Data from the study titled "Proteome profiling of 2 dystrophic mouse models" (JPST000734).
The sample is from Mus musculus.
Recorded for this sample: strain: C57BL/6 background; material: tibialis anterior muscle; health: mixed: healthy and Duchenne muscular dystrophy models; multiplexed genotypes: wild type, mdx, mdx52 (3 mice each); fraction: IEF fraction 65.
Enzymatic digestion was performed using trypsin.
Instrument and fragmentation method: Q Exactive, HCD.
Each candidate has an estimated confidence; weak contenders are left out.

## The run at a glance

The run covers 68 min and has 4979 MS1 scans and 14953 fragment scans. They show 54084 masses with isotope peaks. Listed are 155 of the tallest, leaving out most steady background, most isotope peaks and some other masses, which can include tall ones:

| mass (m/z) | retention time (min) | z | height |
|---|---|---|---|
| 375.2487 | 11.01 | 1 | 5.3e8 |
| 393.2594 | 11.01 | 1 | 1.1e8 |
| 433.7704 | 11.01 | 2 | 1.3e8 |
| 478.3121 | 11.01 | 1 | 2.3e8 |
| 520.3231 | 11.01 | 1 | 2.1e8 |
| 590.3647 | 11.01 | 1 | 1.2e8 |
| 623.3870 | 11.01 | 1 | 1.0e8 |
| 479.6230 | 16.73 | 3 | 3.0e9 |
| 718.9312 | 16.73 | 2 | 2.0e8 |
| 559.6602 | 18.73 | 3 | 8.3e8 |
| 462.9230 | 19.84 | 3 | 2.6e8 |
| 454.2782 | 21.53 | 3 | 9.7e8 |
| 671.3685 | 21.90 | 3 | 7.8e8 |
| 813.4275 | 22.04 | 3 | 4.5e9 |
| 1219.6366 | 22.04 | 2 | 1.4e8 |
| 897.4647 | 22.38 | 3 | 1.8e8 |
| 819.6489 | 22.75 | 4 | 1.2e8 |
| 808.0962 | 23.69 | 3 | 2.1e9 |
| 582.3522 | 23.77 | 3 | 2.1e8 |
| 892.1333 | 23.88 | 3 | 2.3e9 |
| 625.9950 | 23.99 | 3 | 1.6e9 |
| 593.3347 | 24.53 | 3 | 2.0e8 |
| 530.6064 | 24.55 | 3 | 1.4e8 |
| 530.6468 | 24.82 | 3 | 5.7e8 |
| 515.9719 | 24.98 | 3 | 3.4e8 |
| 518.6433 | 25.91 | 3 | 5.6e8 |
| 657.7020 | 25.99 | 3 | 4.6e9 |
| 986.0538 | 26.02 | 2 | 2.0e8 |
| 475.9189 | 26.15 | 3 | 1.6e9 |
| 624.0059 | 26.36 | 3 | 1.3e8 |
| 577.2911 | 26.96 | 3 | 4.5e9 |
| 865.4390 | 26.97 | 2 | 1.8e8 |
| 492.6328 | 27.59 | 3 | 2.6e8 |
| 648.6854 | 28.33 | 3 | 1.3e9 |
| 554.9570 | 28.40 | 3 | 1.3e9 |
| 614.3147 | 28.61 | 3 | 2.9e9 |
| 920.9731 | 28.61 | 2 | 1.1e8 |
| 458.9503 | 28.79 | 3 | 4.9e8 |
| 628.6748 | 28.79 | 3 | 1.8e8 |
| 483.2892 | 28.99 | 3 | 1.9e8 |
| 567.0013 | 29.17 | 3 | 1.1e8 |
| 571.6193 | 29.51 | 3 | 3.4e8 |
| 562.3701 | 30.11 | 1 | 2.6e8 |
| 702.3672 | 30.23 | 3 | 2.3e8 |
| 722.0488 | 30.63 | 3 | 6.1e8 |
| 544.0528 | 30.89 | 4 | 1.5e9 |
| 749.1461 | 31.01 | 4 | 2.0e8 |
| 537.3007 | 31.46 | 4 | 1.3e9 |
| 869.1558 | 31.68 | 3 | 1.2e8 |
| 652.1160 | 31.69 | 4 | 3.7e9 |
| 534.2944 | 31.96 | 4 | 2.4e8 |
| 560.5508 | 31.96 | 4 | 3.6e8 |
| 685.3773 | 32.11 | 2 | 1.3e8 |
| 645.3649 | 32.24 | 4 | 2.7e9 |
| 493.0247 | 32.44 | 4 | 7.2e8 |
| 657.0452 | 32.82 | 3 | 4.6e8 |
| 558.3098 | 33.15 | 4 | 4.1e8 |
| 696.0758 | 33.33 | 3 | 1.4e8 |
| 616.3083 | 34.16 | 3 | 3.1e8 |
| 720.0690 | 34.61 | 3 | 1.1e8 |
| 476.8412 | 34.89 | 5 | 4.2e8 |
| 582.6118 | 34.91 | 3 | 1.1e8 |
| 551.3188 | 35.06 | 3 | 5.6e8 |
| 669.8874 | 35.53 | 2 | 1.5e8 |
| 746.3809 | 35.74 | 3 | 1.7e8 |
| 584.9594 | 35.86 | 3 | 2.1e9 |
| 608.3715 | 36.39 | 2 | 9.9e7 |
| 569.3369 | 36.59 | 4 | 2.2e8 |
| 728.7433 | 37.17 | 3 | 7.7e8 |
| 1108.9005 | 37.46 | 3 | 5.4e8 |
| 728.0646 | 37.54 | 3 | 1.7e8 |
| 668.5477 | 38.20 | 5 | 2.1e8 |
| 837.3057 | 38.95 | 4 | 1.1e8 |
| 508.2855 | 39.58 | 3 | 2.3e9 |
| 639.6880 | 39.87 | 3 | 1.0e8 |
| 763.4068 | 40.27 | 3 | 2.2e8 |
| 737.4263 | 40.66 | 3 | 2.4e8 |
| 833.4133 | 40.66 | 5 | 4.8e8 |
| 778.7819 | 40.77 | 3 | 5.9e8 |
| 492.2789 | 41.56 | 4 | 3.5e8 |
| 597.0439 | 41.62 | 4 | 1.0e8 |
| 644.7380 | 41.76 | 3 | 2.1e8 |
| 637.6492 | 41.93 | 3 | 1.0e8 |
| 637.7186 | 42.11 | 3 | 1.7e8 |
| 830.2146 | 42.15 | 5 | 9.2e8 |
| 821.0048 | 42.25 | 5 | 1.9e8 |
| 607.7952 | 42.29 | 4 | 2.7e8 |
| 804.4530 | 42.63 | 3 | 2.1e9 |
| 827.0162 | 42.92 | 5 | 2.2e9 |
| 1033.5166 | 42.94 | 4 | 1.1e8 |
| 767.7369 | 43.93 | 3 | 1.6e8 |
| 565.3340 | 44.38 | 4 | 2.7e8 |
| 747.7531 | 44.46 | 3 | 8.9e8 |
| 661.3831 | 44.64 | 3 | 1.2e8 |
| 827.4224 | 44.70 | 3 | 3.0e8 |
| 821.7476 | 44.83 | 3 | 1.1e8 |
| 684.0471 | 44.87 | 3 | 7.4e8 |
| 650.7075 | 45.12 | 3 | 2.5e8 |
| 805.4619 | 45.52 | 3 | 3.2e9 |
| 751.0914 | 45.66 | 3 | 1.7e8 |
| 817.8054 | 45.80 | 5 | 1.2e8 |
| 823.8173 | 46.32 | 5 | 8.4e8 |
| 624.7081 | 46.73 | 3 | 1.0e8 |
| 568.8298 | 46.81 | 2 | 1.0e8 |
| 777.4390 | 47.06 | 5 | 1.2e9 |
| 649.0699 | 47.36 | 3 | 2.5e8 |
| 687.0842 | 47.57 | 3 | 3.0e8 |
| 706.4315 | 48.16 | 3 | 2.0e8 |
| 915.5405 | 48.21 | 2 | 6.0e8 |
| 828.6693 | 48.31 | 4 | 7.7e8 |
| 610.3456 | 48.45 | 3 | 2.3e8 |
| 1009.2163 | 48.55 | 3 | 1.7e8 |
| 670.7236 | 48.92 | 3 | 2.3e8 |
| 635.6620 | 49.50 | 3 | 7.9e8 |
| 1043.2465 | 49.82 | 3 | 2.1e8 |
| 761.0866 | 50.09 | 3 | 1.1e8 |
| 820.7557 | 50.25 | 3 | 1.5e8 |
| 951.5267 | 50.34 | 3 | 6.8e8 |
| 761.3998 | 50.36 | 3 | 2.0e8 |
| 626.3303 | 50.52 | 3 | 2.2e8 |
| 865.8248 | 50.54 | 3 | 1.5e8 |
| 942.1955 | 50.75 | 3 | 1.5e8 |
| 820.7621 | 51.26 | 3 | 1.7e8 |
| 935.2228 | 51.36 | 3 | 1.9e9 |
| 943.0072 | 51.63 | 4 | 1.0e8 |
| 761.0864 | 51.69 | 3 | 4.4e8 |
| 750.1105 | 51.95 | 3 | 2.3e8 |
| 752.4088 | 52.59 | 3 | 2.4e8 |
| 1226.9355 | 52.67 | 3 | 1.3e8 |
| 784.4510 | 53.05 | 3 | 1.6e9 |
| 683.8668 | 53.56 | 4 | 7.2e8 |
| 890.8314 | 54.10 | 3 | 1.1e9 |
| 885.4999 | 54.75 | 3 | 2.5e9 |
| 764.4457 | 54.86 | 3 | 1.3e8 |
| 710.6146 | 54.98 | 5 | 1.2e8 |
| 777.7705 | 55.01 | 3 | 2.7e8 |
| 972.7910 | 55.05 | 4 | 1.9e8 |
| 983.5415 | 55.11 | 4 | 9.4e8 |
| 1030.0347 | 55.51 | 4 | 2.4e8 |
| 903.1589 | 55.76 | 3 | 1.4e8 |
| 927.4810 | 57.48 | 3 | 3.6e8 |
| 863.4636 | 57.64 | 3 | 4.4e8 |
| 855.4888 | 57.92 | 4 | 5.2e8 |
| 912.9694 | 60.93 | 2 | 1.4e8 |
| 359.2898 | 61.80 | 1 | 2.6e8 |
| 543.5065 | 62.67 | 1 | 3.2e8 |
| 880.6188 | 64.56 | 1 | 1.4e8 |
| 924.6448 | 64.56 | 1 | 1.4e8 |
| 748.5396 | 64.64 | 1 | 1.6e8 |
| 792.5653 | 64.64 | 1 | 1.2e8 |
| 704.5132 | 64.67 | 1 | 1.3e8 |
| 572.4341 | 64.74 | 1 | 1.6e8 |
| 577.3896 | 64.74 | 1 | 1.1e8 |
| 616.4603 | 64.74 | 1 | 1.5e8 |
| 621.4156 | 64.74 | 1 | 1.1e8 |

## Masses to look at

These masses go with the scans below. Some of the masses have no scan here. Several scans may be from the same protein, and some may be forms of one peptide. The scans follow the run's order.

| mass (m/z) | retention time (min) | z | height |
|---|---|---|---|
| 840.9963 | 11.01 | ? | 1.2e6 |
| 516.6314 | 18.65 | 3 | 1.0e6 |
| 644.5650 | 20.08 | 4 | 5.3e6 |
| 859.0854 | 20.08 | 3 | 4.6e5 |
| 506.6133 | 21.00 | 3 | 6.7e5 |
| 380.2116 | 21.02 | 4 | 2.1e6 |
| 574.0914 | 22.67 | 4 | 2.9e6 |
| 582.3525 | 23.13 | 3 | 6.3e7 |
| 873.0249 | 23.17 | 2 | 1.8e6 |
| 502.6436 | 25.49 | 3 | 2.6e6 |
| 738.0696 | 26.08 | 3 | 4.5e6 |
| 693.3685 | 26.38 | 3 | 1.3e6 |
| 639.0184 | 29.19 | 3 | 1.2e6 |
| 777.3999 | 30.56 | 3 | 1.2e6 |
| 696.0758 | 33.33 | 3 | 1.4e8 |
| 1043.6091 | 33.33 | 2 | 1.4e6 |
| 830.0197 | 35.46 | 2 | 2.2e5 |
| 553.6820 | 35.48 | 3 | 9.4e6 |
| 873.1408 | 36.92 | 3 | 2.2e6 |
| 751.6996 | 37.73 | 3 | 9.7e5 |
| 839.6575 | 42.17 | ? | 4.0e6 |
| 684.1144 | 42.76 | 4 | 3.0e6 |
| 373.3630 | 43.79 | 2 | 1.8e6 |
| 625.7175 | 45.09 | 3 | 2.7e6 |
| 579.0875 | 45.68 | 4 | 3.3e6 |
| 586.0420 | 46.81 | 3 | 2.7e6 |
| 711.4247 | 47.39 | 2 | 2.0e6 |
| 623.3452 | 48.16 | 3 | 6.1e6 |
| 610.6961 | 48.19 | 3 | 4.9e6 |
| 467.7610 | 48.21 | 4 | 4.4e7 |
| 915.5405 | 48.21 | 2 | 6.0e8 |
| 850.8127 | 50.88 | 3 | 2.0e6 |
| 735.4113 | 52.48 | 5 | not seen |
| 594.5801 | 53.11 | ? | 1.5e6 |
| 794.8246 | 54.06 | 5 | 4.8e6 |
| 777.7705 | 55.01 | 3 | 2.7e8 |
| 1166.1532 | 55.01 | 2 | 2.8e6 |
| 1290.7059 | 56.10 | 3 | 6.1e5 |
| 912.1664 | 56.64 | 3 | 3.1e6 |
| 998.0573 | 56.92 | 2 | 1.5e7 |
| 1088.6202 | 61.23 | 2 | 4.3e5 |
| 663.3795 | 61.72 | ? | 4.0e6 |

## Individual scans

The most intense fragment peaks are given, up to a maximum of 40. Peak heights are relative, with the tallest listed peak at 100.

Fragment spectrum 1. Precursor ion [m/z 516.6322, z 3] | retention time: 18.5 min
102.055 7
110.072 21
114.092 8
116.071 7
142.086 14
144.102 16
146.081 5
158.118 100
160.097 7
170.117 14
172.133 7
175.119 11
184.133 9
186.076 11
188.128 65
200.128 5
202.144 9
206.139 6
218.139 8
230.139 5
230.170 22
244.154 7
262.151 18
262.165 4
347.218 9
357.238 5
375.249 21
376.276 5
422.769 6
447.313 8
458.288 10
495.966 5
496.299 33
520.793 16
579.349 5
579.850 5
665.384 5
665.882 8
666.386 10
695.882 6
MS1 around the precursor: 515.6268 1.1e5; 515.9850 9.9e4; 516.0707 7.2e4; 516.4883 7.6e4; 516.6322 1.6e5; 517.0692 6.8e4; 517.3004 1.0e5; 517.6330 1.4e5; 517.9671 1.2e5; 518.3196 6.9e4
Hits: {"(+229.16)-EK(+229.16)QAIEESR": "good"}
Protein: OTU domain-containing protein 4 (Otud4, B2RRE7)
Fragment annotation: {"230.170": "tag ion", "262.151": "y2", "175.119": "y1", "458.288": "b4^2", "102.055": "immonium E", "422.769": "b3^2", "579.850": "b6^2 isotope", "579.349": "b6^2"}

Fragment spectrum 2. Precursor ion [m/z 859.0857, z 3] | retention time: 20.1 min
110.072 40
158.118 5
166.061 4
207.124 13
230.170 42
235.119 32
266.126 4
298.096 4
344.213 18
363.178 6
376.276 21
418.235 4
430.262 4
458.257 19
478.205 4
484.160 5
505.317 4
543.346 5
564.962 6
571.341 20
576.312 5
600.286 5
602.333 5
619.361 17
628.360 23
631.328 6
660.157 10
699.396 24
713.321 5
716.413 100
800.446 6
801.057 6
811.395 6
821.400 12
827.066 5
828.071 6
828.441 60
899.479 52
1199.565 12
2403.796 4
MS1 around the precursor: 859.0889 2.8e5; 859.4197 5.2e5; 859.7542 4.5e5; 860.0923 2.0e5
Hits: {"(+229.16)-NNLGAEAPHQN(+0.98)GEC(+57.02)HPNEK(+229.16)": "good"}
Protein: Heat shock protein 105 kDa (Hsph1, Q61699)
Fragment annotation: {"716.413": "y4", "828.441": "b6", "899.479": "b7", "230.170": "tag ion", "110.072": "immonium H", "235.119": "int. PH", "699.396": "b5", "628.360": "b4", "376.276": "y1", "571.341": "b3", "458.257": "b2", "344.213": "b1", "619.361": "y3", "207.124": "int. PH-CO", "1199.565": "y8", "631.328": "b10^2", "800.446": "a6", "363.178": "int. PHQ", "713.321": "y10-NH3^2", "484.160": "int. GEC(+57.02)H", "543.346": "a3", "602.333": "y3-NH3", "600.286": "y8^2", "505.317": "y2", "418.235": "y5-H2O^2", "478.205": "int. PHQN(+0.98)", "430.262": "a2", "266.126": "int. HQ", "298.096": "int. C(+57.02)H"}

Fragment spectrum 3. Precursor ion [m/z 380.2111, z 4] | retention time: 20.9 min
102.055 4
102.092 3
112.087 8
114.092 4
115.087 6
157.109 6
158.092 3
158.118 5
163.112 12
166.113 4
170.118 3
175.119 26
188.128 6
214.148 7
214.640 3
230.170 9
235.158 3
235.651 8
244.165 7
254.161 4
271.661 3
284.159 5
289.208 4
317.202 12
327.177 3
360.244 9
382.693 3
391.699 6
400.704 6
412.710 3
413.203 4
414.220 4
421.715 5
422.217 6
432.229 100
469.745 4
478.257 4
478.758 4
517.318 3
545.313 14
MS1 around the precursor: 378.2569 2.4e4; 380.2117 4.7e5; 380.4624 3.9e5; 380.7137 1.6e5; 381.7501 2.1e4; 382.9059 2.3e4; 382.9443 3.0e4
Hits: {"(+229.16)-SDLLEEDRRR": "good"}
Protein: Ras-related protein Rab-24 (Rab24, P35290)
Fragment annotation: {"432.229": "b2", "175.119": "y1", "545.313": "b3", "163.112": "y3^3", "317.202": "b1", "230.170": "tag ion", "235.651": "y3-NH3^2", "112.087": "immonium R-NH3", "244.165": "y3^2", "157.109": "y1-H2O", "422.217": "y6-H2O^2 isotope", "421.715": "y6-H2O^2", "102.055": "immonium E", "166.113": "y2^2", "414.220": "b2-H2O", "478.758": "y7-H2O^2 isotope", "289.208": "a1", "478.257": "y7-H2O^2", "517.318": "a3", "158.092": "y1-NH3"}

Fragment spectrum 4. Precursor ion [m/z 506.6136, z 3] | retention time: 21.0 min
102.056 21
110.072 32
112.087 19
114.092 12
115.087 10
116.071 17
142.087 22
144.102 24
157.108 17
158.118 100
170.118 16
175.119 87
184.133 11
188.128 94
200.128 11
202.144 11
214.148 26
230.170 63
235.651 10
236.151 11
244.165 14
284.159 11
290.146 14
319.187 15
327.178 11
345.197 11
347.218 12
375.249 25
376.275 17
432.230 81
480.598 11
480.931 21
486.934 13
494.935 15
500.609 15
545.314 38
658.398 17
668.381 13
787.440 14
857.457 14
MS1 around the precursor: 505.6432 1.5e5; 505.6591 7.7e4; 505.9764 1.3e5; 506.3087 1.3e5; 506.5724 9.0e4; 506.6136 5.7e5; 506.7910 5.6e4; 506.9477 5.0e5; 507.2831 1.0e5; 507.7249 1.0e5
The same neutral mass as scan 3, in a different charge state and at about the same time. The peaks in common include scan 3's b2, b3, y1 and y3^2.
Hits: {"(+229.16)-SDLLEEDRRR": "firm"}
Protein: Ras-related protein Rab-24 (Rab24, P35290)
Fragment annotation: {"175.119": "y1", "432.230": "b2", "230.170": "tag ion", "545.314": "b3", "102.056": "immonium E", "112.087": "immonium R-NH3", "658.398": "b4", "157.108": "y1-H2O", "500.609": "parent-H2O^3", "787.440": "b5", "244.165": "y3^2", "235.651": "y3-NH3^2"}

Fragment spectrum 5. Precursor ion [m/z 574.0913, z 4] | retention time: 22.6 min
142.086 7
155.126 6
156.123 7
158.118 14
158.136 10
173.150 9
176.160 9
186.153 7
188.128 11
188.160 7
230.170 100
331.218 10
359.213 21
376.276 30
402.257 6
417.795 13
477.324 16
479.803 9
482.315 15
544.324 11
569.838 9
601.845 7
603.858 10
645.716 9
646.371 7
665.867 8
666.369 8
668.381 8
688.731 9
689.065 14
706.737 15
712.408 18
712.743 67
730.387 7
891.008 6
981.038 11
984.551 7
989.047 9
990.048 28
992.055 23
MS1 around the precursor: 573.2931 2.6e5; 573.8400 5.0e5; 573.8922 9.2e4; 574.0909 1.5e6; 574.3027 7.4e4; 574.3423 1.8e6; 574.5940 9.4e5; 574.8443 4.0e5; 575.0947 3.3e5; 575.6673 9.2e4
Hits: {"(+229.16)-ELK(+229.16)EENEEK(+229.16)TK(+229.16)": "firm"}
Protein: Rho-associated protein kinase 2 (Rock2, P70336)
Fragment annotation: {"230.170": "tag ion", "376.276": "y1", "359.213": "b1", "477.324": "y2", "482.315": "y4^2", "417.795": "y3^2", "544.324": "b5^2", "331.218": "a1", "603.858": "y6^2", "645.716": "y10^3", "479.803": "b4^2", "569.838": "parent-NH3^4", "668.381": "y7^2", "666.369": "b7^2 isotope", "665.867": "b7^2", "730.387": "b8^2"}

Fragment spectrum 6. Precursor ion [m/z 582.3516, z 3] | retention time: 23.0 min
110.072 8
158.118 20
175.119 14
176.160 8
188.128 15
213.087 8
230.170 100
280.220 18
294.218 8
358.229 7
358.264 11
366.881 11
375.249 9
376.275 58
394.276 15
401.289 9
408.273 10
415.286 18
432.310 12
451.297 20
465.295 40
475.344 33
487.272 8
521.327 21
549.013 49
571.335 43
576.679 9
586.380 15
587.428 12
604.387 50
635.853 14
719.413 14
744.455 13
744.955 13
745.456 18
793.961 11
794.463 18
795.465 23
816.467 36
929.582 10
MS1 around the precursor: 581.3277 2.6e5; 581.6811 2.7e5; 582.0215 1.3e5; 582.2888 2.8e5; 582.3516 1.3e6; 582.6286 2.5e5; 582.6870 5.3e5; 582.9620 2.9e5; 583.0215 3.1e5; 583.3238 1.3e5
Hits: {"(+229.16)-K(+229.16)K(+100.02)NPDEVK(+229.16)": "good"}
Protein: Parvalbumin alpha (Pvalb, P32848)
Fragment annotation: {"230.170": "tag ion", "376.275": "y1", "604.387": "y3", "571.335": "b5^2", "465.295": "b3^2", "816.467": "y5", "475.344": "y2", "586.380": "y3-H2O", "635.853": "b6^2", "719.413": "y4", "587.428": "b1", "358.264": "y1-H2O", "408.273": "b2^2", "929.582": "b3", "576.679": "parent-NH3^3", "294.218": "b1^2", "213.087": "int. PD"}

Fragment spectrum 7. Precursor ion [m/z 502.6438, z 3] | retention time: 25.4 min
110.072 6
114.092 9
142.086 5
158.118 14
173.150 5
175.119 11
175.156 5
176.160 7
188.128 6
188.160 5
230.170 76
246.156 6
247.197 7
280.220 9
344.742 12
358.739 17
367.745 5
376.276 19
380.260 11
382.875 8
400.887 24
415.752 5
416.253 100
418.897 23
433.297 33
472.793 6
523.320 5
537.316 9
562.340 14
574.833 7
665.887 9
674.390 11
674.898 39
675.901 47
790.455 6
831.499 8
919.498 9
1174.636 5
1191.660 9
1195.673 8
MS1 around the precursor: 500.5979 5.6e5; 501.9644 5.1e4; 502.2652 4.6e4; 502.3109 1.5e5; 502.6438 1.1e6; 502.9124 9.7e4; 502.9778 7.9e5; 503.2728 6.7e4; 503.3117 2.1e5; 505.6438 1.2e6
Hits: {"(+229.16)-K(+229.16)EDLEGK(+229.16)": "firm"}
Protein: Heat shock protein 105 kDa (Hsph1, Q61699)
Fragment annotation: {"416.253": "b3^2", "230.170": "tag ion", "433.297": "y2", "376.276": "y1", "358.739": "b2^2", "562.340": "y3", "919.498": "y6", "537.316": "b5^2", "831.499": "b3", "790.455": "y5", "472.793": "b4^2"}

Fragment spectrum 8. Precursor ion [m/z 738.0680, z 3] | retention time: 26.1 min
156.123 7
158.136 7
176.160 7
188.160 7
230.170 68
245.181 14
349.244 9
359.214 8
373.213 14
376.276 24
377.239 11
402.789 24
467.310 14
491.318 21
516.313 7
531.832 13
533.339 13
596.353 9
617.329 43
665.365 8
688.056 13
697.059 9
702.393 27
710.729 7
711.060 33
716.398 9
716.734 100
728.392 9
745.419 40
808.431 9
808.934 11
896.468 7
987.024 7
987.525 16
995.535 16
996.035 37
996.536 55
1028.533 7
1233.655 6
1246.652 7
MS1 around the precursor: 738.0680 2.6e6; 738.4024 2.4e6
Hits: {"(+229.16)-FRPDM(+15.99)EEEEAK(+229.16)K(+229.16)": "firm"}
Protein: Proteasome subunit beta type-7 (Psmb7, P70195)
Fragment annotation: {"716.734": "parent-CH4SO^3", "230.170": "tag ion", "745.419": "b4", "402.789": "y3^2", "376.276": "y1", "373.213": "b4^2", "467.310": "y4^2", "531.832": "y5^2", "533.339": "b2", "377.239": "b1", "596.353": "y6^2", "728.392": "b4-NH3", "349.244": "a1", "516.313": "b2-NH3"}

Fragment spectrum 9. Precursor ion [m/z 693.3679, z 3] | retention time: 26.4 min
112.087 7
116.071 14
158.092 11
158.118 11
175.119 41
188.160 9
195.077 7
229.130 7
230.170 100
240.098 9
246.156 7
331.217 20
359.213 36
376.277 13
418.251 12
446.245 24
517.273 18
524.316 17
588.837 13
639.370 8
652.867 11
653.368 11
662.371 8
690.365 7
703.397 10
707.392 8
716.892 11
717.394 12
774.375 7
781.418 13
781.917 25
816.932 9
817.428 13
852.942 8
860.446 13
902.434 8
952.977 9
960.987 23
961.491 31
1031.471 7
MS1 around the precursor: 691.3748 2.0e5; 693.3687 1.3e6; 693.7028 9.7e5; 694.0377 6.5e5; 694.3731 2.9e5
Hits: {"(+229.16)-ESPFK(+229.16)EQQEE(+14.02)QAR": "good"}
Protein: Laminin subunit beta-1 (Lamb1, P02469)
Fragment annotation: {"230.170": "tag ion", "175.119": "y1", "359.213": "b1", "781.917": "b9^2 isotope", "446.245": "b2", "331.217": "a1", "517.273": "y4", "524.316": "b5^2", "781.418": "b9^2", "817.428": "y11^2 isotope", "588.837": "b6^2", "860.446": "y12^2", "418.251": "a2", "717.394": "b8^2 isotope", "158.092": "y1-NH3", "653.368": "b7^2 isotope", "716.892": "b8^2", "652.867": "b7^2", "816.932": "y11^2", "902.434": "y7", "662.371": "a4", "852.942": "b10^2", "690.365": "b4", "246.156": "y2", "1031.471": "y8", "229.130": "y2-NH3", "112.087": "immonium R-NH3", "774.375": "y6"}

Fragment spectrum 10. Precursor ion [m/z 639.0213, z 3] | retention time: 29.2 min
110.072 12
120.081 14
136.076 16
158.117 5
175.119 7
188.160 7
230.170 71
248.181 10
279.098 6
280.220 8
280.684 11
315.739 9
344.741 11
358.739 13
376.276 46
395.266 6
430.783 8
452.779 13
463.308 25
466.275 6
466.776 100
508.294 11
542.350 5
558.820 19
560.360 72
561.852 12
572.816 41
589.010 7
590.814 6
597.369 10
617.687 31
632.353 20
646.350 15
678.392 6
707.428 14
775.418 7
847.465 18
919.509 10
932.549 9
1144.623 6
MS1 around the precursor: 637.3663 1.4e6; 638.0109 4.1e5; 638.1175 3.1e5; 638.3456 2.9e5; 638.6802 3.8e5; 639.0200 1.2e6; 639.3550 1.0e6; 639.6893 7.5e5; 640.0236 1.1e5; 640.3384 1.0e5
Hits: {"(+229.16)-K(+229.16)ETDM(+15.99)EFPSK(+229.16)": "firm"}
Protein: E3 SUMO-protein ligase RanBP2 (Ranbp2, Q9ERU9)
Fragment annotation: {"466.776": "b4^2", "560.360": "y3", "230.170": "tag ion", "376.276": "y1", "617.687": "parent-CH4SO^3", "463.308": "y2", "120.081": "immonium F", "707.428": "y4", "358.739": "b2^2", "280.684": "y3^2", "919.509": "y6-CH4SO", "932.549": "b4", "1144.623": "b6-CH4SO", "542.350": "y3-H2O"}

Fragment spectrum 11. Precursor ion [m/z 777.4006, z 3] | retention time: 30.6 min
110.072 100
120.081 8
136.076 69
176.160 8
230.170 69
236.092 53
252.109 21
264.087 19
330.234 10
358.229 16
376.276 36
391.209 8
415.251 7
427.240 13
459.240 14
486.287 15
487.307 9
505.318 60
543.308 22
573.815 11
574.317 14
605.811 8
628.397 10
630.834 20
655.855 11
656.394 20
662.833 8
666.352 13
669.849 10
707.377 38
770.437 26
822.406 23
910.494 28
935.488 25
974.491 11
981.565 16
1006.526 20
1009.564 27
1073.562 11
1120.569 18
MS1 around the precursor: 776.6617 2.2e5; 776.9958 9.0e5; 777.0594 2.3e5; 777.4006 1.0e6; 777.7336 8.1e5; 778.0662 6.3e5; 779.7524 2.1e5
Hits: {"(+229.16)-QGAGLNM(+15.99)GVHNALDSDEK(+229.16)": "firm"}
Protein: Unconventional myosin-Ig (Myo1g, Q5SUA5)
Fragment annotation: {"110.072": "immonium H", "230.170": "tag ion", "505.318": "y2", "707.377": "y4", "376.276": "y1", "910.494": "b8-CH4SO", "1009.564": "b9-CH4SO", "770.437": "b6", "935.488": "y6", "822.406": "y5", "543.308": "b4", "252.109": "int. HN", "1006.526": "y7", "656.394": "b5", "1120.569": "y8", "358.229": "b1", "486.287": "b3", "459.240": "y6-H2O^2", "1073.562": "b9", "974.491": "b8", "330.234": "a1", "628.397": "a5", "669.849": "y10-H2O^2", "487.307": "y2-H2O", "662.833": "b11^2", "605.811": "b10^2", "415.251": "b2"}

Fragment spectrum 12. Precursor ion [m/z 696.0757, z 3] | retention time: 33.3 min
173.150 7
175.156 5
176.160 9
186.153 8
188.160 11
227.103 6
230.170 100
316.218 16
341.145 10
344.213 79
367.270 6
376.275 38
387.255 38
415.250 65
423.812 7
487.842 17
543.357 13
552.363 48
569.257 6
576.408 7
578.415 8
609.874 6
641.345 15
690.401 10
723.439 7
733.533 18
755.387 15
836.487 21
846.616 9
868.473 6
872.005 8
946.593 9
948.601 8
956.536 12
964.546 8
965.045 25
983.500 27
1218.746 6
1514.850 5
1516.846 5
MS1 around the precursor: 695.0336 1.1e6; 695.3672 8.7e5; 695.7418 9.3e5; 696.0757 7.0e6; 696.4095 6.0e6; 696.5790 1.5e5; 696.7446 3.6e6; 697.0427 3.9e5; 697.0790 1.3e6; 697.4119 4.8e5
Hits: {"(+229.16)-NAPENLDEQIK(+229.16)K(+229.16)": "firm"}
Protein: Complex I assembly factor ACAD9, mitochondrial (Acad9, Q8JZN5)
Fragment annotation: {"230.170": "tag ion", "344.213": "b1", "415.250": "b2", "552.363": "y5^2", "376.275": "y1", "387.255": "a2", "983.500": "b7", "836.487": "y10^2", "733.533": "y2", "487.842": "y4^2", "316.218": "a1", "641.345": "b4", "755.387": "b5", "543.357": "y5-H2O^2", "341.145": "int. PEN", "690.401": "parent-NH3^3", "846.616": "y3", "872.005": "y11^2", "423.812": "y3^2", "723.439": "y8^2", "367.270": "y2^2", "569.257": "int. PENLD", "1218.746": "y6", "868.473": "b6", "227.103": "int. PE", "609.874": "y6^2"}

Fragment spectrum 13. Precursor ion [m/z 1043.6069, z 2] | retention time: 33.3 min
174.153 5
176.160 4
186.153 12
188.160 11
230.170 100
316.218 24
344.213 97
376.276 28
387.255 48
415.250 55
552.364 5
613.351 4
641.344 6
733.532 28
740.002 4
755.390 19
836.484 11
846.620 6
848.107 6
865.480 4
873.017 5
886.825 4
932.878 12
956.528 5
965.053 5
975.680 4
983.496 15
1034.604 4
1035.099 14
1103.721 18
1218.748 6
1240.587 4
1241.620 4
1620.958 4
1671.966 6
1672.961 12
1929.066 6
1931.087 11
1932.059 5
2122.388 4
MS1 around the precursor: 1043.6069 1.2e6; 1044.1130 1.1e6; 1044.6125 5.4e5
The same neutral mass as scan 12, in a different charge state and at about the same time. Recurring here: scan 12's b4, b5, b7, y1, y2, y3, y6 and y10^2.
Hits: {"(+229.16)-NAPENLDEQIK(+229.16)K(+229.16)": "firm"}
Protein: Complex I assembly factor ACAD9, mitochondrial (Acad9, Q8JZN5)
Fragment annotation: {"230.170": "tag ion", "344.213": "b1", "415.250": "b2", "387.255": "a2", "376.276": "y1", "733.532": "y2", "316.218": "a1", "755.390": "b5", "1103.721": "y5", "983.496": "b7", "1035.099": "parent-NH3^2", "836.484": "y10^2", "846.620": "y3", "1671.966": "y10", "1218.748": "y6", "641.344": "b4", "1240.587": "b9", "1034.604": "parent-H2O^2", "613.351": "a4"}

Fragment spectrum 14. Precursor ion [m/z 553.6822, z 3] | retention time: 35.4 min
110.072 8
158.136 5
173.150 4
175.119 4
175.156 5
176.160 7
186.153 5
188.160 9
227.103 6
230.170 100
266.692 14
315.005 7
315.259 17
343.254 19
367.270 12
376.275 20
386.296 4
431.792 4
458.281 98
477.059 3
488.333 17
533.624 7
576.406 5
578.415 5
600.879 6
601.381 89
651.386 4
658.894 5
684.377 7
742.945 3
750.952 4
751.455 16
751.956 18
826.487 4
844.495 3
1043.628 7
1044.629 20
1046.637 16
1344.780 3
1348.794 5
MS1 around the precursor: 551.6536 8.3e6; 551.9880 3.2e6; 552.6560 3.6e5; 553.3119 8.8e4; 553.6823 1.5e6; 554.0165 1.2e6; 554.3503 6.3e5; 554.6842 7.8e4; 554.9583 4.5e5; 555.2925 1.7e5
Hits: {"(+229.16)-IDPELEK(+229.16)K(+229.16)": "firm"}
Protein: Cytochrome c oxidase assembly protein COX16 homolog, mitochondrial (S2bpcox16, E9PVN6)
Fragment annotation: {"230.170": "tag ion", "458.281": "b2", "601.381": "y6^2", "376.275": "y1", "343.254": "b1", "488.333": "y4^2", "315.259": "a1", "367.270": "y2^2", "684.377": "b4", "227.103": "int. PE", "658.894": "y7^2", "431.792": "y3^2", "826.487": "int. PELEK(+229.16)"}

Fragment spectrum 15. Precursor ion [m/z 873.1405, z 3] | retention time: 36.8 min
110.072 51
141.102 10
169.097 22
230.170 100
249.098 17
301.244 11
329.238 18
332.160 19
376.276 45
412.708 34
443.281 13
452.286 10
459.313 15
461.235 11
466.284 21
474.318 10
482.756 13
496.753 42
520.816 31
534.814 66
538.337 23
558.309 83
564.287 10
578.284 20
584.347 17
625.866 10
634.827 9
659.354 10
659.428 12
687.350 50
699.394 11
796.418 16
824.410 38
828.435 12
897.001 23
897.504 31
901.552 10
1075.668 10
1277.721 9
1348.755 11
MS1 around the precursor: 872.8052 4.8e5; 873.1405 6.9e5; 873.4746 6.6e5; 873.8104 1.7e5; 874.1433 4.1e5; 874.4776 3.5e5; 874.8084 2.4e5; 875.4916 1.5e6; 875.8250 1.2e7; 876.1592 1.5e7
Hits: {"(+229.16)-VNDEHPAYLASDEITTVRK(+229.16) with an M+1 precursor": "firm"}
Protein: Dynamin-like GTPase OPA1, mitochondrial (Opa1, P58281)
Fragment annotation: {"230.170": "tag ion", "558.309": "b3", "110.072": "immonium H", "687.350": "b4", "376.276": "y1", "496.753": "b7^2", "824.410": "b5", "412.708": "b5^2", "897.504": "y14^2 isotope", "897.001": "y14^2", "538.337": "y7^2", "169.097": "int. PA", "578.284": "b8^2", "332.160": "int. PAY", "329.238": "b1", "796.418": "a5", "443.281": "b2", "1348.755": "y10", "301.244": "a1", "461.235": "b6^2", "1075.668": "y7", "141.102": "int. PA-CO", "659.354": "a4", "1277.721": "y9", "634.827": "b9^2"}

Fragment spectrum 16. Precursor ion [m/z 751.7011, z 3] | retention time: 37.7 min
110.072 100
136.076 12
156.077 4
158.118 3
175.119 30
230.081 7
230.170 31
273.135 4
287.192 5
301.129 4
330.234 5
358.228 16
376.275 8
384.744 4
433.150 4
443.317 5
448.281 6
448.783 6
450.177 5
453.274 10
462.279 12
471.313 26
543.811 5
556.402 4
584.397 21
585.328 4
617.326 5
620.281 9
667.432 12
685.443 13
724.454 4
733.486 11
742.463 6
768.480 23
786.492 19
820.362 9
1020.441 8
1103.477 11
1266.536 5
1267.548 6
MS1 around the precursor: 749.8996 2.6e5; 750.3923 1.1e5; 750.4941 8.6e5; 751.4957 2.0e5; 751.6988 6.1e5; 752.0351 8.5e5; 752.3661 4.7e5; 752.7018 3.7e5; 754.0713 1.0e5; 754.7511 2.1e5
Hits: {"(+229.16)-GALLTTHYM(+15.99)AEAEAVC(+57.02)DR": "firm"}
Protein: ATP-binding cassette sub-family A member 9 (Abca9, Q8K449) (or a close relative)
Fragment annotation: {"110.072": "immonium H", "230.170": "tag ion", "175.119": "y1", "471.313": "b3", "768.480": "b6-H2O", "584.397": "b4", "786.492": "b6", "358.228": "b2", "685.443": "b5", "462.279": "b7^2", "667.432": "b5-H2O", "136.076": "immonium Y", "1103.477": "y10-CH4SO", "453.274": "b7-H2O^2", "820.362": "y7", "620.281": "y5", "1020.441": "y9", "1267.548": "y11-CH4SO isotope", "543.811": "b8^2", "1266.536": "y11-CH4SO", "443.317": "a3", "617.326": "b9^2", "287.192": "b1", "330.234": "a2", "450.177": "y3", "273.135": "int. HY-CO", "556.402": "a4", "301.129": "int. HY", "433.150": "y3-NH3"}

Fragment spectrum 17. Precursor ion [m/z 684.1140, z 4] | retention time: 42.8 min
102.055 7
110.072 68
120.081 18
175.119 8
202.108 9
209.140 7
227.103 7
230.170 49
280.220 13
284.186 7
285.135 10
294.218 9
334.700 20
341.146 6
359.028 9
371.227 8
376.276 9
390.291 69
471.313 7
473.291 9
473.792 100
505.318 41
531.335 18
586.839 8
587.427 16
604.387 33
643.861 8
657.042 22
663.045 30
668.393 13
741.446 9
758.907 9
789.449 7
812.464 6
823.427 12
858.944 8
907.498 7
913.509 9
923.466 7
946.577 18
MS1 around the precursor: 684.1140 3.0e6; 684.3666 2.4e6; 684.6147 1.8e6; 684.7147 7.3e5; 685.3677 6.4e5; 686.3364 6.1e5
Hits: none found

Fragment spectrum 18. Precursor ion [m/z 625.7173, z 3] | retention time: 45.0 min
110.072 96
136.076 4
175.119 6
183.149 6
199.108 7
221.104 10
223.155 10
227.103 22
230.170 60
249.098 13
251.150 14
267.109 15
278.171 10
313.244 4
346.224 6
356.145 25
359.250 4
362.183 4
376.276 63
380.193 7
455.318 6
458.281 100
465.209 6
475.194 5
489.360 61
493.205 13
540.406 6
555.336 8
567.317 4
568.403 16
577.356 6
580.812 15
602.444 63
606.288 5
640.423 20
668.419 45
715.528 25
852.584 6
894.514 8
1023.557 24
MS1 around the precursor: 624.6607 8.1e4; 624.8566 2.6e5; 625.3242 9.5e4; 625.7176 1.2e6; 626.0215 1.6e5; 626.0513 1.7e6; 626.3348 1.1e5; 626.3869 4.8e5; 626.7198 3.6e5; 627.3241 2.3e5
Hits: {"(+229.16)-K(+100.02)PIPEEHLILK(+229.16)": "good"}
Protein: Protein transport protein Sec31A (Sec31a, Q3UPL0)
Fragment annotation: {"458.281": "b1", "110.072": "immonium H", "376.276": "y1", "602.444": "y3", "489.360": "y2", "230.170": "tag ion", "668.419": "b3", "356.145": "int. PEE", "715.528": "y4", "1023.557": "b6", "227.103": "int. PE", "640.423": "a3", "267.109": "int. EH", "580.812": "b7^2", "251.150": "int. HL", "249.098": "int. EH-H2O", "493.205": "int. PEEH", "278.171": "b2^2", "223.155": "int. HL-CO", "894.514": "b5", "555.336": "b2", "199.108": "int. PE-CO", "380.193": "int. EHL", "852.584": "y5", "606.288": "int. PEEHL", "359.250": "y1-NH3", "362.183": "int. EHL-H2O"}

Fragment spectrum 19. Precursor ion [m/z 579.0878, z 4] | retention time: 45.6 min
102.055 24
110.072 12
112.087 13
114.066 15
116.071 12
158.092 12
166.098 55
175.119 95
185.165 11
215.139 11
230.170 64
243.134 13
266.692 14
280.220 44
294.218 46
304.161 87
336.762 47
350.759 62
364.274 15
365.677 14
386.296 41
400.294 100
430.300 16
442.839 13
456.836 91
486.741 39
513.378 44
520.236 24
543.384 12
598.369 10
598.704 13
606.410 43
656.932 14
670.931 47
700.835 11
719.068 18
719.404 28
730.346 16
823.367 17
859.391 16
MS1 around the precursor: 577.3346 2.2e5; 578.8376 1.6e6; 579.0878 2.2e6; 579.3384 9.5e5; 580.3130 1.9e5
Hits: {"(+229.16)-K(+229.16)LVENGGM(+15.99)FVC(+57.02)K(+229.16)AR with an M+1 precursor": "speculative", "(+229.16)-FYLEPYLK(+229.16)EVIRER": "speculative"}
Another sequence also explains some of the peaks.
Protein: Transcription elongation factor SPT5 (Supt5h, O55201), if the peptide is right
Fragment annotation (top candidate): {"400.294": "b3^2", "175.119": "y1", "230.170": "tag ion", "350.759": "b2^2", "294.218": "b1^2", "102.055": "immonium E", "112.087": "immonium R-NH3", "158.092": "y1-NH3"}

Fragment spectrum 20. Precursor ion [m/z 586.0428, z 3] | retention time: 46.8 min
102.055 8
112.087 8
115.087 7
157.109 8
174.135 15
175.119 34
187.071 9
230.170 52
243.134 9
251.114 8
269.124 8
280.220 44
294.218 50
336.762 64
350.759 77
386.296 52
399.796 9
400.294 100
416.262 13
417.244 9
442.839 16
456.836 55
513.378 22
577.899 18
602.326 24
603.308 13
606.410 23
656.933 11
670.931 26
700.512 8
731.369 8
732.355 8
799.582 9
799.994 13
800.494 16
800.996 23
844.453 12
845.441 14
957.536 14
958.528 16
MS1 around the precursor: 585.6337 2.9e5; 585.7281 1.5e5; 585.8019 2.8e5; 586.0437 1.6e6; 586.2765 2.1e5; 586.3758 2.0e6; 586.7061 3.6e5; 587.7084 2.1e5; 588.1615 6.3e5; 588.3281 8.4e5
Hits: no peptide assigned

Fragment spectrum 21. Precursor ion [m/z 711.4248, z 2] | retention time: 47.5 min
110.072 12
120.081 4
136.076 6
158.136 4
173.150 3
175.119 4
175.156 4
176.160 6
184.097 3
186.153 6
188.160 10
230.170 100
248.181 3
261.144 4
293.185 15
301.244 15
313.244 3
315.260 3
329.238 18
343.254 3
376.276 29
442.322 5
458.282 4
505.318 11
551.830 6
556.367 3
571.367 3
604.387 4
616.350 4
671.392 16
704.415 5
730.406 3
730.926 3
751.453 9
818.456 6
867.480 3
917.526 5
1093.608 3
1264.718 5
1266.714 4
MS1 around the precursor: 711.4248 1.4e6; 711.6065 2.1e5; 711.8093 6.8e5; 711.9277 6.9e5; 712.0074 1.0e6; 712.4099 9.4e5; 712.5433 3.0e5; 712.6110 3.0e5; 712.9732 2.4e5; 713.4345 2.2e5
Hits: {"(+229.16)-VINDFVEK(+229.16)": "firm"}
Protein: Alpha-1-antitrypsin 1-2 (Serpina1b, P22599) (or a close relative)
Fragment annotation: {"230.170": "tag ion", "376.276": "y1", "329.238": "b1", "671.392": "b4", "301.244": "a1", "505.318": "y2", "751.453": "y4", "818.456": "b5", "442.322": "b2", "917.526": "b6", "120.081": "immonium F", "604.387": "y3", "1093.608": "y7", "556.367": "b3"}

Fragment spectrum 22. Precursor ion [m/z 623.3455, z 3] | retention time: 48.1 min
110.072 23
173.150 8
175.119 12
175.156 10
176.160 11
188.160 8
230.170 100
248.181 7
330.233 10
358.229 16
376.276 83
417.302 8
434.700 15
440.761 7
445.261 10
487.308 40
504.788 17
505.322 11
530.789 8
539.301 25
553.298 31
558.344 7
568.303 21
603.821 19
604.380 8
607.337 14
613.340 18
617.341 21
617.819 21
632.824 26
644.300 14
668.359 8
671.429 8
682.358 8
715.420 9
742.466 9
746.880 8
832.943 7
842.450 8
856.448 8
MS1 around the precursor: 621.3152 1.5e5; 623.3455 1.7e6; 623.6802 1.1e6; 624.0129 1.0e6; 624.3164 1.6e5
Hits: {"(+229.16)-QSILAIQNEVEK(+229.16) with a calcium ion in place of two protons (+37.947 Da); the site is not settled": "good"}
Protein: Alpha-actinin-2 (Actn2, Q9JI91)
Fragment annotation: {"230.170": "tag ion", "376.276": "y1", "487.308": "y2-H2O", "617.341": "parent-H2O^3", "358.229": "b1", "434.700": "y5-NH3^2", "505.322": "y2", "445.261": "b2", "330.233": "a1", "742.466": "b5", "671.429": "b4", "604.380": "y3", "558.344": "b3"}

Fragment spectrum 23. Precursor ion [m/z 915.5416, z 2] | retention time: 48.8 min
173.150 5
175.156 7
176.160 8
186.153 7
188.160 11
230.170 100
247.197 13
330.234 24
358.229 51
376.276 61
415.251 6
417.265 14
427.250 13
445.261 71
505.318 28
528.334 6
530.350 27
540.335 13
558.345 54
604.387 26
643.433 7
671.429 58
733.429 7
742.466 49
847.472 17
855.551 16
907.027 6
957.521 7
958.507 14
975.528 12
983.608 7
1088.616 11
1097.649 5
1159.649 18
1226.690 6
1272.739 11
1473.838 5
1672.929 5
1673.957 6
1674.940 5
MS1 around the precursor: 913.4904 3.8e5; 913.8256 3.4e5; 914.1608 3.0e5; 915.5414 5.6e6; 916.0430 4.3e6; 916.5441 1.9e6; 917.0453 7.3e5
Relative to scan 22, the neutral mass is about 37.95 Da lighter. Shared peaks include that scan's b1, b2, b3, b4, b5, y1, y2 and y3.
Hits: {"(+229.16)-QSILAIQNEVEK(+229.16)": "firm"}
Protein: Alpha-actinin-2 (Actn2, Q9JI91)
Fragment annotation: {"230.170": "tag ion", "445.261": "b2", "376.276": "y1", "671.429": "b4", "558.345": "b3", "358.229": "b1", "742.466": "b5", "505.318": "y2", "530.350": "a3", "604.387": "y3", "330.234": "a1", "1159.649": "y8", "847.472": "y5", "855.551": "b6", "417.265": "a2", "958.507": "y6-NH3", "427.250": "b2-H2O", "540.335": "b3-H2O", "975.528": "y6", "1088.616": "y7", "1272.739": "y9", "983.608": "b7", "733.429": "y4", "643.433": "a4", "957.521": "y6-H2O", "907.027": "parent-NH3^2", "1226.690": "b9", "1097.649": "b8"}

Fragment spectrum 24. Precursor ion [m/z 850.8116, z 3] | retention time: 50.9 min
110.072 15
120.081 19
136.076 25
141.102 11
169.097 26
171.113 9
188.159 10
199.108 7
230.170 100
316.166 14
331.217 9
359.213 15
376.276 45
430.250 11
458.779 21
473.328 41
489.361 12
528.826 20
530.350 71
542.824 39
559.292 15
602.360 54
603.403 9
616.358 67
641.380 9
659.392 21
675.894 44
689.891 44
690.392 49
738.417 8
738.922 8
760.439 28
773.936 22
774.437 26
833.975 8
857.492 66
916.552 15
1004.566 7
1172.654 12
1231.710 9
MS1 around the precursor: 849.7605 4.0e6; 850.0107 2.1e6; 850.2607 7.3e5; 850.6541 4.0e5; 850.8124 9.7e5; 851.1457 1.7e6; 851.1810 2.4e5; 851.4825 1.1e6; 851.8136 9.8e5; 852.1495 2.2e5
Hits: {"(+229.16)-EAEK(+229.16)PAFFPAFPTEGPK(+229.16)": "firm"}
Protein: Nuclear receptor corepressor 2 (Ncor2, Q9WU42)
Fragment annotation: {"230.170": "tag ion", "530.350": "y3", "616.358": "b7^2", "857.492": "y6", "690.392": "b8^2 isotope", "376.276": "y1", "689.891": "b8^2", "473.328": "y2", "542.824": "b6^2", "760.439": "y5", "169.097": "int. PA", "774.437": "b10^2 isotope", "773.936": "b10^2", "659.392": "y4", "458.779": "b4^2", "120.081": "immonium F", "559.292": "b3", "916.552": "b4", "359.213": "b1", "316.166": "int. PAF", "1172.654": "y9", "141.102": "int. PA-CO", "430.250": "b2", "171.113": "int. PT-CO", "641.380": "y4-H2O", "331.217": "a1", "1231.710": "b7", "738.922": "b9^2 isotope", "738.417": "b9^2", "199.108": "int. PT", "1004.566": "y7"}

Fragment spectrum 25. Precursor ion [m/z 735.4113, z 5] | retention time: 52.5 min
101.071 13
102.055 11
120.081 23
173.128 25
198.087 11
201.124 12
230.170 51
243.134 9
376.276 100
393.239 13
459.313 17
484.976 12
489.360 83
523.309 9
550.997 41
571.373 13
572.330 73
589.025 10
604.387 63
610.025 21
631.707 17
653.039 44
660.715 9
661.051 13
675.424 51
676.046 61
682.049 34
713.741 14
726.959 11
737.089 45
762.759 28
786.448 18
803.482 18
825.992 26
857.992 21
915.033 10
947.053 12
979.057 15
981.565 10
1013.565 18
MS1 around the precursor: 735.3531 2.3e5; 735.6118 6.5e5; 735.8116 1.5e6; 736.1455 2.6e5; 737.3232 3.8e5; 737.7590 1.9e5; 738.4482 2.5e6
Hits: {"(+229.16)-K(+229.16)K(+229.16)HELEM(+15.99)DLESLEAANQSLQADLK(+229.16)": "firm"}
Protein: Unconventional myosin-XVIIIa (Myo18a, A0A4Y5WWJ7)
Fragment annotation: {"376.276": "y1", "489.360": "y2", "572.330": "b8^3", "604.387": "y3", "675.424": "y4", "230.170": "tag ion", "653.039": "b10^3", "682.049": "b11^3", "762.759": "b13^3", "173.128": "int. SL-CO", "857.992": "b8^2", "610.025": "b9^3", "803.482": "y5", "1013.565": "b11-H2O^2", "979.057": "b10^2", "101.071": "immonium Q", "393.239": "y5-H2O^2", "201.124": "int. SL", "484.976": "b6^3", "102.055": "immonium E", "726.959": "b6^2", "243.134": "int. EL"}

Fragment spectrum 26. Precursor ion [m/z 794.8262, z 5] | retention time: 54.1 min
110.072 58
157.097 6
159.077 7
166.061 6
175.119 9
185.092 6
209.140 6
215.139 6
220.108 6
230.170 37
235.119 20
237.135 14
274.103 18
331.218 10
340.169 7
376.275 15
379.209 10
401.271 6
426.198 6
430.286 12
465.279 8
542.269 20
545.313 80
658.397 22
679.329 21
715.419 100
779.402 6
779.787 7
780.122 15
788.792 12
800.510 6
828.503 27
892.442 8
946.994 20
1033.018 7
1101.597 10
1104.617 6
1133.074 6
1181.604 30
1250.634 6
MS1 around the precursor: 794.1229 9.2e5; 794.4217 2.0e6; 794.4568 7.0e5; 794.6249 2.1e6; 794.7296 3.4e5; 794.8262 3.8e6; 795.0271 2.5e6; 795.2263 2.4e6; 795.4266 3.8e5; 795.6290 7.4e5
Hits: {"(+229.16)-TVDLGLTGDLGVVHPSLGDSANK(+229.16)LEENVHYFGR with an M+2 precursor": "firm"}
Protein: Complex I assembly factor ACAD9, mitochondrial (Acad9, Q8JZN5)
Fragment annotation: {"715.419": "b5", "545.313": "b3", "110.072": "immonium H", "230.170": "tag ion", "1181.604": "y19^2", "828.503": "b6", "658.397": "b4", "679.329": "y5", "946.994": "y14^2", "235.119": "int. HP", "542.269": "y4", "274.103": "int. TGD", "237.135": "int. VH", "430.286": "b2", "331.218": "b1", "1101.597": "b9", "379.209": "y3", "175.119": "y1", "892.442": "y7", "159.077": "int. TG", "340.169": "y5^2", "1033.018": "y16^2", "800.510": "a6", "209.140": "int. VH-CO", "157.097": "int. GV", "185.092": "int. PS", "1133.074": "y18^2", "215.139": "int. LT"}

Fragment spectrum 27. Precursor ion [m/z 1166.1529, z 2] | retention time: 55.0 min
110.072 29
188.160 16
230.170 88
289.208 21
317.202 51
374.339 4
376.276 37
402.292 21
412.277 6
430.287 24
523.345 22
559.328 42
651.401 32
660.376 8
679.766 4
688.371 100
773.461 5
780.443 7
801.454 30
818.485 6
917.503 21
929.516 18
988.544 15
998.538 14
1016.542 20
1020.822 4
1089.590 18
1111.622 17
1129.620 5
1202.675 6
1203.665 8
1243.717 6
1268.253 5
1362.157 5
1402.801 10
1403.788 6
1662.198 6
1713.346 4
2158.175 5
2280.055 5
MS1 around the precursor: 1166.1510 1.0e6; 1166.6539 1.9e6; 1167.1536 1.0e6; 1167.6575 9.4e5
Hits: {"(+229.16)-SIEEIQSLITAHEQFK(+229.16)": "firm"}
Protein: Alpha-actinin-2 (Actn2, Q9JI91)
Fragment annotation: {"688.371": "b4", "230.170": "tag ion", "317.202": "b1", "559.328": "b3", "376.276": "y1", "651.401": "y3", "801.454": "b5", "110.072": "immonium H", "430.287": "b2", "523.345": "y2", "402.292": "a2", "917.503": "y5", "289.208": "a1", "1016.542": "b7", "1089.590": "y7", "929.516": "b6", "1111.622": "b8-H2O", "988.544": "y6", "998.538": "b7-H2O", "1402.801": "y10", "660.376": "a4", "780.443": "y4", "412.277": "b2-H2O", "1202.675": "y8", "1129.620": "b8", "773.461": "a5"}

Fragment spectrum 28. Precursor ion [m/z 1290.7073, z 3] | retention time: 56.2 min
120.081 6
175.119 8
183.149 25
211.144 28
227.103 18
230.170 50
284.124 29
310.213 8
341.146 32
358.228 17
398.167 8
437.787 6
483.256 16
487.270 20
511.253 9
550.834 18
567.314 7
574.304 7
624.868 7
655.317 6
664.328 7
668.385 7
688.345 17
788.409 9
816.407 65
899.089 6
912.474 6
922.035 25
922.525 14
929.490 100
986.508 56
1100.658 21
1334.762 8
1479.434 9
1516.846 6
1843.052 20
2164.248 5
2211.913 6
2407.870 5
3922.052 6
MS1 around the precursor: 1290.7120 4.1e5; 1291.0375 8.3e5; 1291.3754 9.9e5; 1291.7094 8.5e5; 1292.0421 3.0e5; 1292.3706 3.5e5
Hits: {"(+229.16)-QESNQIGPEGGILSSTTVPLVQASFPEGALTK(+229.16)R": "good"}
Protein: Ankyrin-3 (Ank3, G5E8K5)
Fragment annotation: {"929.490": "b6", "816.407": "b5", "986.508": "b7", "230.170": "tag ion", "341.146": "int. GPEG", "284.124": "int. GPE", "211.144": "int. PL", "183.149": "int. PL-CO", "922.035": "y15^2", "1100.658": "y8", "487.270": "b2", "1843.052": "y15", "550.834": "y8^2", "227.103": "int. PE", "358.228": "b1", "688.345": "b4", "788.409": "a5", "310.213": "int. VPL", "1334.762": "y10", "175.119": "y1", "574.304": "b3", "567.314": "int. PEGGIL", "120.081": "immonium F", "437.787": "y6^2"}

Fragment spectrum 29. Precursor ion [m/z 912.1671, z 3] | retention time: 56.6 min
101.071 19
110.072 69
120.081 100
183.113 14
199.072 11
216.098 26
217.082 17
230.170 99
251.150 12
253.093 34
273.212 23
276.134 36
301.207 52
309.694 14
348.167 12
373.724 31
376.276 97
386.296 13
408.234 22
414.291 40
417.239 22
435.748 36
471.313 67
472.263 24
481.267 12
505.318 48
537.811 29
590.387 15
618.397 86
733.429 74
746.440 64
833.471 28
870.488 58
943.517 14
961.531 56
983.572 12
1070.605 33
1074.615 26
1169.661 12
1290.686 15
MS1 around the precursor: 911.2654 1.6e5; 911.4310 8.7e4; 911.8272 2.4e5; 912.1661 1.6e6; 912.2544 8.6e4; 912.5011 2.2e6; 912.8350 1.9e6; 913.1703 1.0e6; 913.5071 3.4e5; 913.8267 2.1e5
Hits: {"(+229.16)-AIGFQSQLSEFQVSLHDLEK(+229.16)": "firm"}
Protein: Nuclease EXOG, mitochondrial (Exog, Q8C163)
Fragment annotation: {"120.081": "immonium F", "230.170": "tag ion", "376.276": "y1", "618.397": "y3", "733.429": "y4", "110.072": "immonium H", "471.313": "b3", "746.440": "b5", "870.488": "y5", "961.531": "b7", "301.207": "b1", "505.318": "y2", "414.291": "b2", "276.134": "int. FQ", "435.748": "y5^2", "253.093": "int. HD", "1070.605": "y7", "833.471": "b6", "216.098": "int. QS", "1074.615": "b8", "273.212": "a1", "101.071": "immonium Q", "217.082": "int. SE", "1290.686": "b10", "943.517": "b7-H2O", "386.296": "a2", "983.572": "y6", "251.150": "int. LH", "199.072": "int. SE-H2O"}

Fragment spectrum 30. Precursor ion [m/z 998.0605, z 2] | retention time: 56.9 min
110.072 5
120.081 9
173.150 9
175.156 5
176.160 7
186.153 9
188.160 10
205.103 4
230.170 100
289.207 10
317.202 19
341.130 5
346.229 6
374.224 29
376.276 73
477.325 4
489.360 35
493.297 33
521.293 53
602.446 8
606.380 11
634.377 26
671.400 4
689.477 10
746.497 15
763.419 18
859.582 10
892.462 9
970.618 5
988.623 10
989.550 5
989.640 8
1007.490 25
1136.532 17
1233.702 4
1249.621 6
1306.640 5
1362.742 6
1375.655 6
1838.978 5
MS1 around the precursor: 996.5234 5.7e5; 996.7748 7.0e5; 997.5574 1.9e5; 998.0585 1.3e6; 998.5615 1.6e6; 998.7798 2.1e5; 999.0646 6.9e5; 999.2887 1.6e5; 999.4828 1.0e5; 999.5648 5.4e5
Hits: {"(+229.16)-SGFIEEDELGSILK(+229.16)": "firm"}
Protein: Parvalbumin alpha (Pvalb, P32848)
Fragment annotation: {"230.170": "tag ion", "376.276": "y1", "521.293": "b3", "489.360": "y2", "493.297": "a3", "374.224": "b2", "634.377": "b4", "1007.490": "b7", "317.202": "b1", "763.419": "b5", "1136.532": "b8", "746.497": "y5", "606.380": "a4", "988.623": "y7", "289.207": "a1", "859.582": "y6", "689.477": "y4", "120.081": "immonium F", "892.462": "b6", "602.446": "y3", "1375.655": "b11-H2O", "346.229": "a2", "1249.621": "b9", "970.618": "y7-H2O", "1306.640": "b10", "989.550": "parent-NH3^2"}

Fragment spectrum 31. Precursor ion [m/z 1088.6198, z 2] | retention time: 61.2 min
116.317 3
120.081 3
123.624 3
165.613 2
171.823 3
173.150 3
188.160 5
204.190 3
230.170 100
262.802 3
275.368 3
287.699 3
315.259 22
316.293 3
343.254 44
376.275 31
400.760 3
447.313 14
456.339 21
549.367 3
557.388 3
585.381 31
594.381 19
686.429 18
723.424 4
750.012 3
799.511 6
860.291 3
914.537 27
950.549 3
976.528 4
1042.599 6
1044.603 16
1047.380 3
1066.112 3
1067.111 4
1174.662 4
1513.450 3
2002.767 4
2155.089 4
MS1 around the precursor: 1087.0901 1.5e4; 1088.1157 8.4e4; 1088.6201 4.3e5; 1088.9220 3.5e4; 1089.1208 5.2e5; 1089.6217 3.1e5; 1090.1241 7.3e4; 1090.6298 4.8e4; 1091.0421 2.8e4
Hits: none found

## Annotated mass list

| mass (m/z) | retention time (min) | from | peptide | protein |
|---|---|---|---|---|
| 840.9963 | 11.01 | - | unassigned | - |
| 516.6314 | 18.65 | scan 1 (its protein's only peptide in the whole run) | (+229.16)-EK(+229.16)QAIEESR | Otud4 (rests on one peptide) |
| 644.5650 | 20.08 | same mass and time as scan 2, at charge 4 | (+229.16)-NNLGAEAPHQN(+0.98)GEC(+57.02)HPNEK(+229.16) | Hsph1 |
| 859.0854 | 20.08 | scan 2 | (+229.16)-NNLGAEAPHQN(+0.98)GEC(+57.02)HPNEK(+229.16) | Hsph1 |
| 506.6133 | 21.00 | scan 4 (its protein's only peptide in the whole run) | (+229.16)-SDLLEEDRRR | Rab24 (rests on one peptide) |
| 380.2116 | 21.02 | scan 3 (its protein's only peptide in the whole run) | (+229.16)-SDLLEEDRRR | Rab24 (rests on one peptide) |
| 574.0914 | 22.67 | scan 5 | (+229.16)-ELK(+229.16)EENEEK(+229.16)TK(+229.16) | Rock2 |
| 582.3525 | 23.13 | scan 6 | (+229.16)-K(+229.16)K(+100.02)NPDEVK(+229.16) | Pvalb |
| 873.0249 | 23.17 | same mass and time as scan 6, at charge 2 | (+229.16)-K(+229.16)K(+100.02)NPDEVK(+229.16) | Pvalb |
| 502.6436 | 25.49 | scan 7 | (+229.16)-K(+229.16)EDLEGK(+229.16) | Hsph1 |
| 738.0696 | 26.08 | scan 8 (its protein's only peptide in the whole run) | (+229.16)-FRPDM(+15.99)EEEEAK(+229.16)K(+229.16) | Psmb7 (rests on one peptide) |
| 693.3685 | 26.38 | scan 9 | (+229.16)-ESPFK(+229.16)EQQEE(+14.02)QAR | Lamb1 |
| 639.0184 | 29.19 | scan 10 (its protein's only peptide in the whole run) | (+229.16)-K(+229.16)ETDM(+15.99)EFPSK(+229.16) | Ranbp2 (rests on one peptide) |
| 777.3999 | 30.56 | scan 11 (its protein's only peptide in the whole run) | (+229.16)-QGAGLNM(+15.99)GVHNALDSDEK(+229.16) | Myo1g (rests on one peptide) |
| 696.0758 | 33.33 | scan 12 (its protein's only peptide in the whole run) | (+229.16)-NAPENLDEQIK(+229.16)K(+229.16) | Acad9 (rests on one peptide) |
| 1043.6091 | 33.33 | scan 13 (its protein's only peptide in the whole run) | (+229.16)-NAPENLDEQIK(+229.16)K(+229.16) | Acad9 (rests on one peptide) |
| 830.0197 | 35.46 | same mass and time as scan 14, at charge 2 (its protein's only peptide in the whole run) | (+229.16)-IDPELEK(+229.16)K(+229.16) | S2bpcox16 (rests on one peptide) |
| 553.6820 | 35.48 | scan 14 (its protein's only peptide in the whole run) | (+229.16)-IDPELEK(+229.16)K(+229.16) | S2bpcox16 (rests on one peptide) |
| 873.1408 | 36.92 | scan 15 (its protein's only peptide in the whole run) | (+229.16)-VNDEHPAYLASDEITTVRK(+229.16) with an M+1 precursor | Opa1 (rests on one peptide) |
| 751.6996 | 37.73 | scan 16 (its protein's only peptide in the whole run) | (+229.16)-GALLTTHYM(+15.99)AEAEAVC(+57.02)DR | Abca9 (or a close relative) (rests on one peptide) |
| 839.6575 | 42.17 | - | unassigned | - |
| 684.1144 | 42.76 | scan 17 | unassigned | - |
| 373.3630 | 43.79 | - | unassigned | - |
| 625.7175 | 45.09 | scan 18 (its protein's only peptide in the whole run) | (+229.16)-K(+100.02)PIPEEHLILK(+229.16) | Sec31a (rests on one peptide) |
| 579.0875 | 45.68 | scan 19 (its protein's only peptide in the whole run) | (+229.16)-K(+229.16)LVENGGM(+15.99)FVC(+57.02)K(+229.16)AR with an M+1 precursor (only a guess) | Supt5h, if the peptide is right (rests on one peptide) |
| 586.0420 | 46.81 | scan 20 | unassigned | - |
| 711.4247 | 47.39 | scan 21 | (+229.16)-VINDFVEK(+229.16) | Serpina1b (or a close relative) |
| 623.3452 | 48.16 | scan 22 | (+229.16)-QSILAIQNEVEK(+229.16) with a calcium ion in place of two protons (+37.947 Da); the site is not settled | Actn2 |
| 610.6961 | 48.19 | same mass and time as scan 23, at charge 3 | (+229.16)-QSILAIQNEVEK(+229.16) | Actn2 |
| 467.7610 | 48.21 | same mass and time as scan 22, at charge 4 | (+229.16)-QSILAIQNEVEK(+229.16) and a calcium ion in place of two protons (+37.947 Da), position not fixed by the fragments | Actn2 |
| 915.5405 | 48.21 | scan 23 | (+229.16)-QSILAIQNEVEK(+229.16) | Actn2 |
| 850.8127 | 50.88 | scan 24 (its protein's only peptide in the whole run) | (+229.16)-EAEK(+229.16)PAFFPAFPTEGPK(+229.16) | Ncor2 (rests on one peptide) |
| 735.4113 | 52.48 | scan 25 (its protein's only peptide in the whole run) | (+229.16)-K(+229.16)K(+229.16)HELEM(+15.99)DLESLEAANQSLQADLK(+229.16) | Myo18a (rests on one peptide) |
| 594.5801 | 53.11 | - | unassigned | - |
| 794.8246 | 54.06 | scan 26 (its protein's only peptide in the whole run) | (+229.16)-TVDLGLTGDLGVVHPSLGDSANK(+229.16)LEENVHYFGR with an M+2 precursor | Acad9 (rests on one peptide) |
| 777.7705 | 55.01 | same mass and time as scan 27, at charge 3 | (+229.16)-SIEEIQSLITAHEQFK(+229.16) | Actn2 |
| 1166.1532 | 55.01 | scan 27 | (+229.16)-SIEEIQSLITAHEQFK(+229.16) | Actn2 |
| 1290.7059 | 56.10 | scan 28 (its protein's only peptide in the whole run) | (+229.16)-QESNQIGPEGGILSSTTVPLVQASFPEGALTK(+229.16)R | Ank3 (rests on one peptide) |
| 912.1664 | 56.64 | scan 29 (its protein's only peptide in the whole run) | (+229.16)-AIGFQSQLSEFQVSLHDLEK(+229.16) | Exog (rests on one peptide) |
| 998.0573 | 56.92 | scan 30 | (+229.16)-SGFIEEDELGSILK(+229.16) | Pvalb |
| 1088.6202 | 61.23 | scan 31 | unassigned | - |
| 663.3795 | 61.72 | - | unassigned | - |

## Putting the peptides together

- Scans 2 and 7: 2 peptides of Heat shock protein 105 kDa (Hsph1, Q61699). These scans cover residues 825-850 of its 858 residues.
- Scans 6 and 30: 2 peptides of Parvalbumin alpha (Pvalb, P32848). These scans cover residues 38-45 and 56-69 of its 110 residues.
- Scans 12, 13 and 26: 2 peptides of Complex I assembly factor ACAD9, mitochondrial (Acad9, Q8JZN5). These scans cover residues 482-514 and 593-604 of its 625 residues.
- Scans 22, 23 and 27: 2 peptides of Alpha-actinin-2 (Actn2, Q9JI91). These scans cover residues 547-562 and 573-584 of its 894 residues.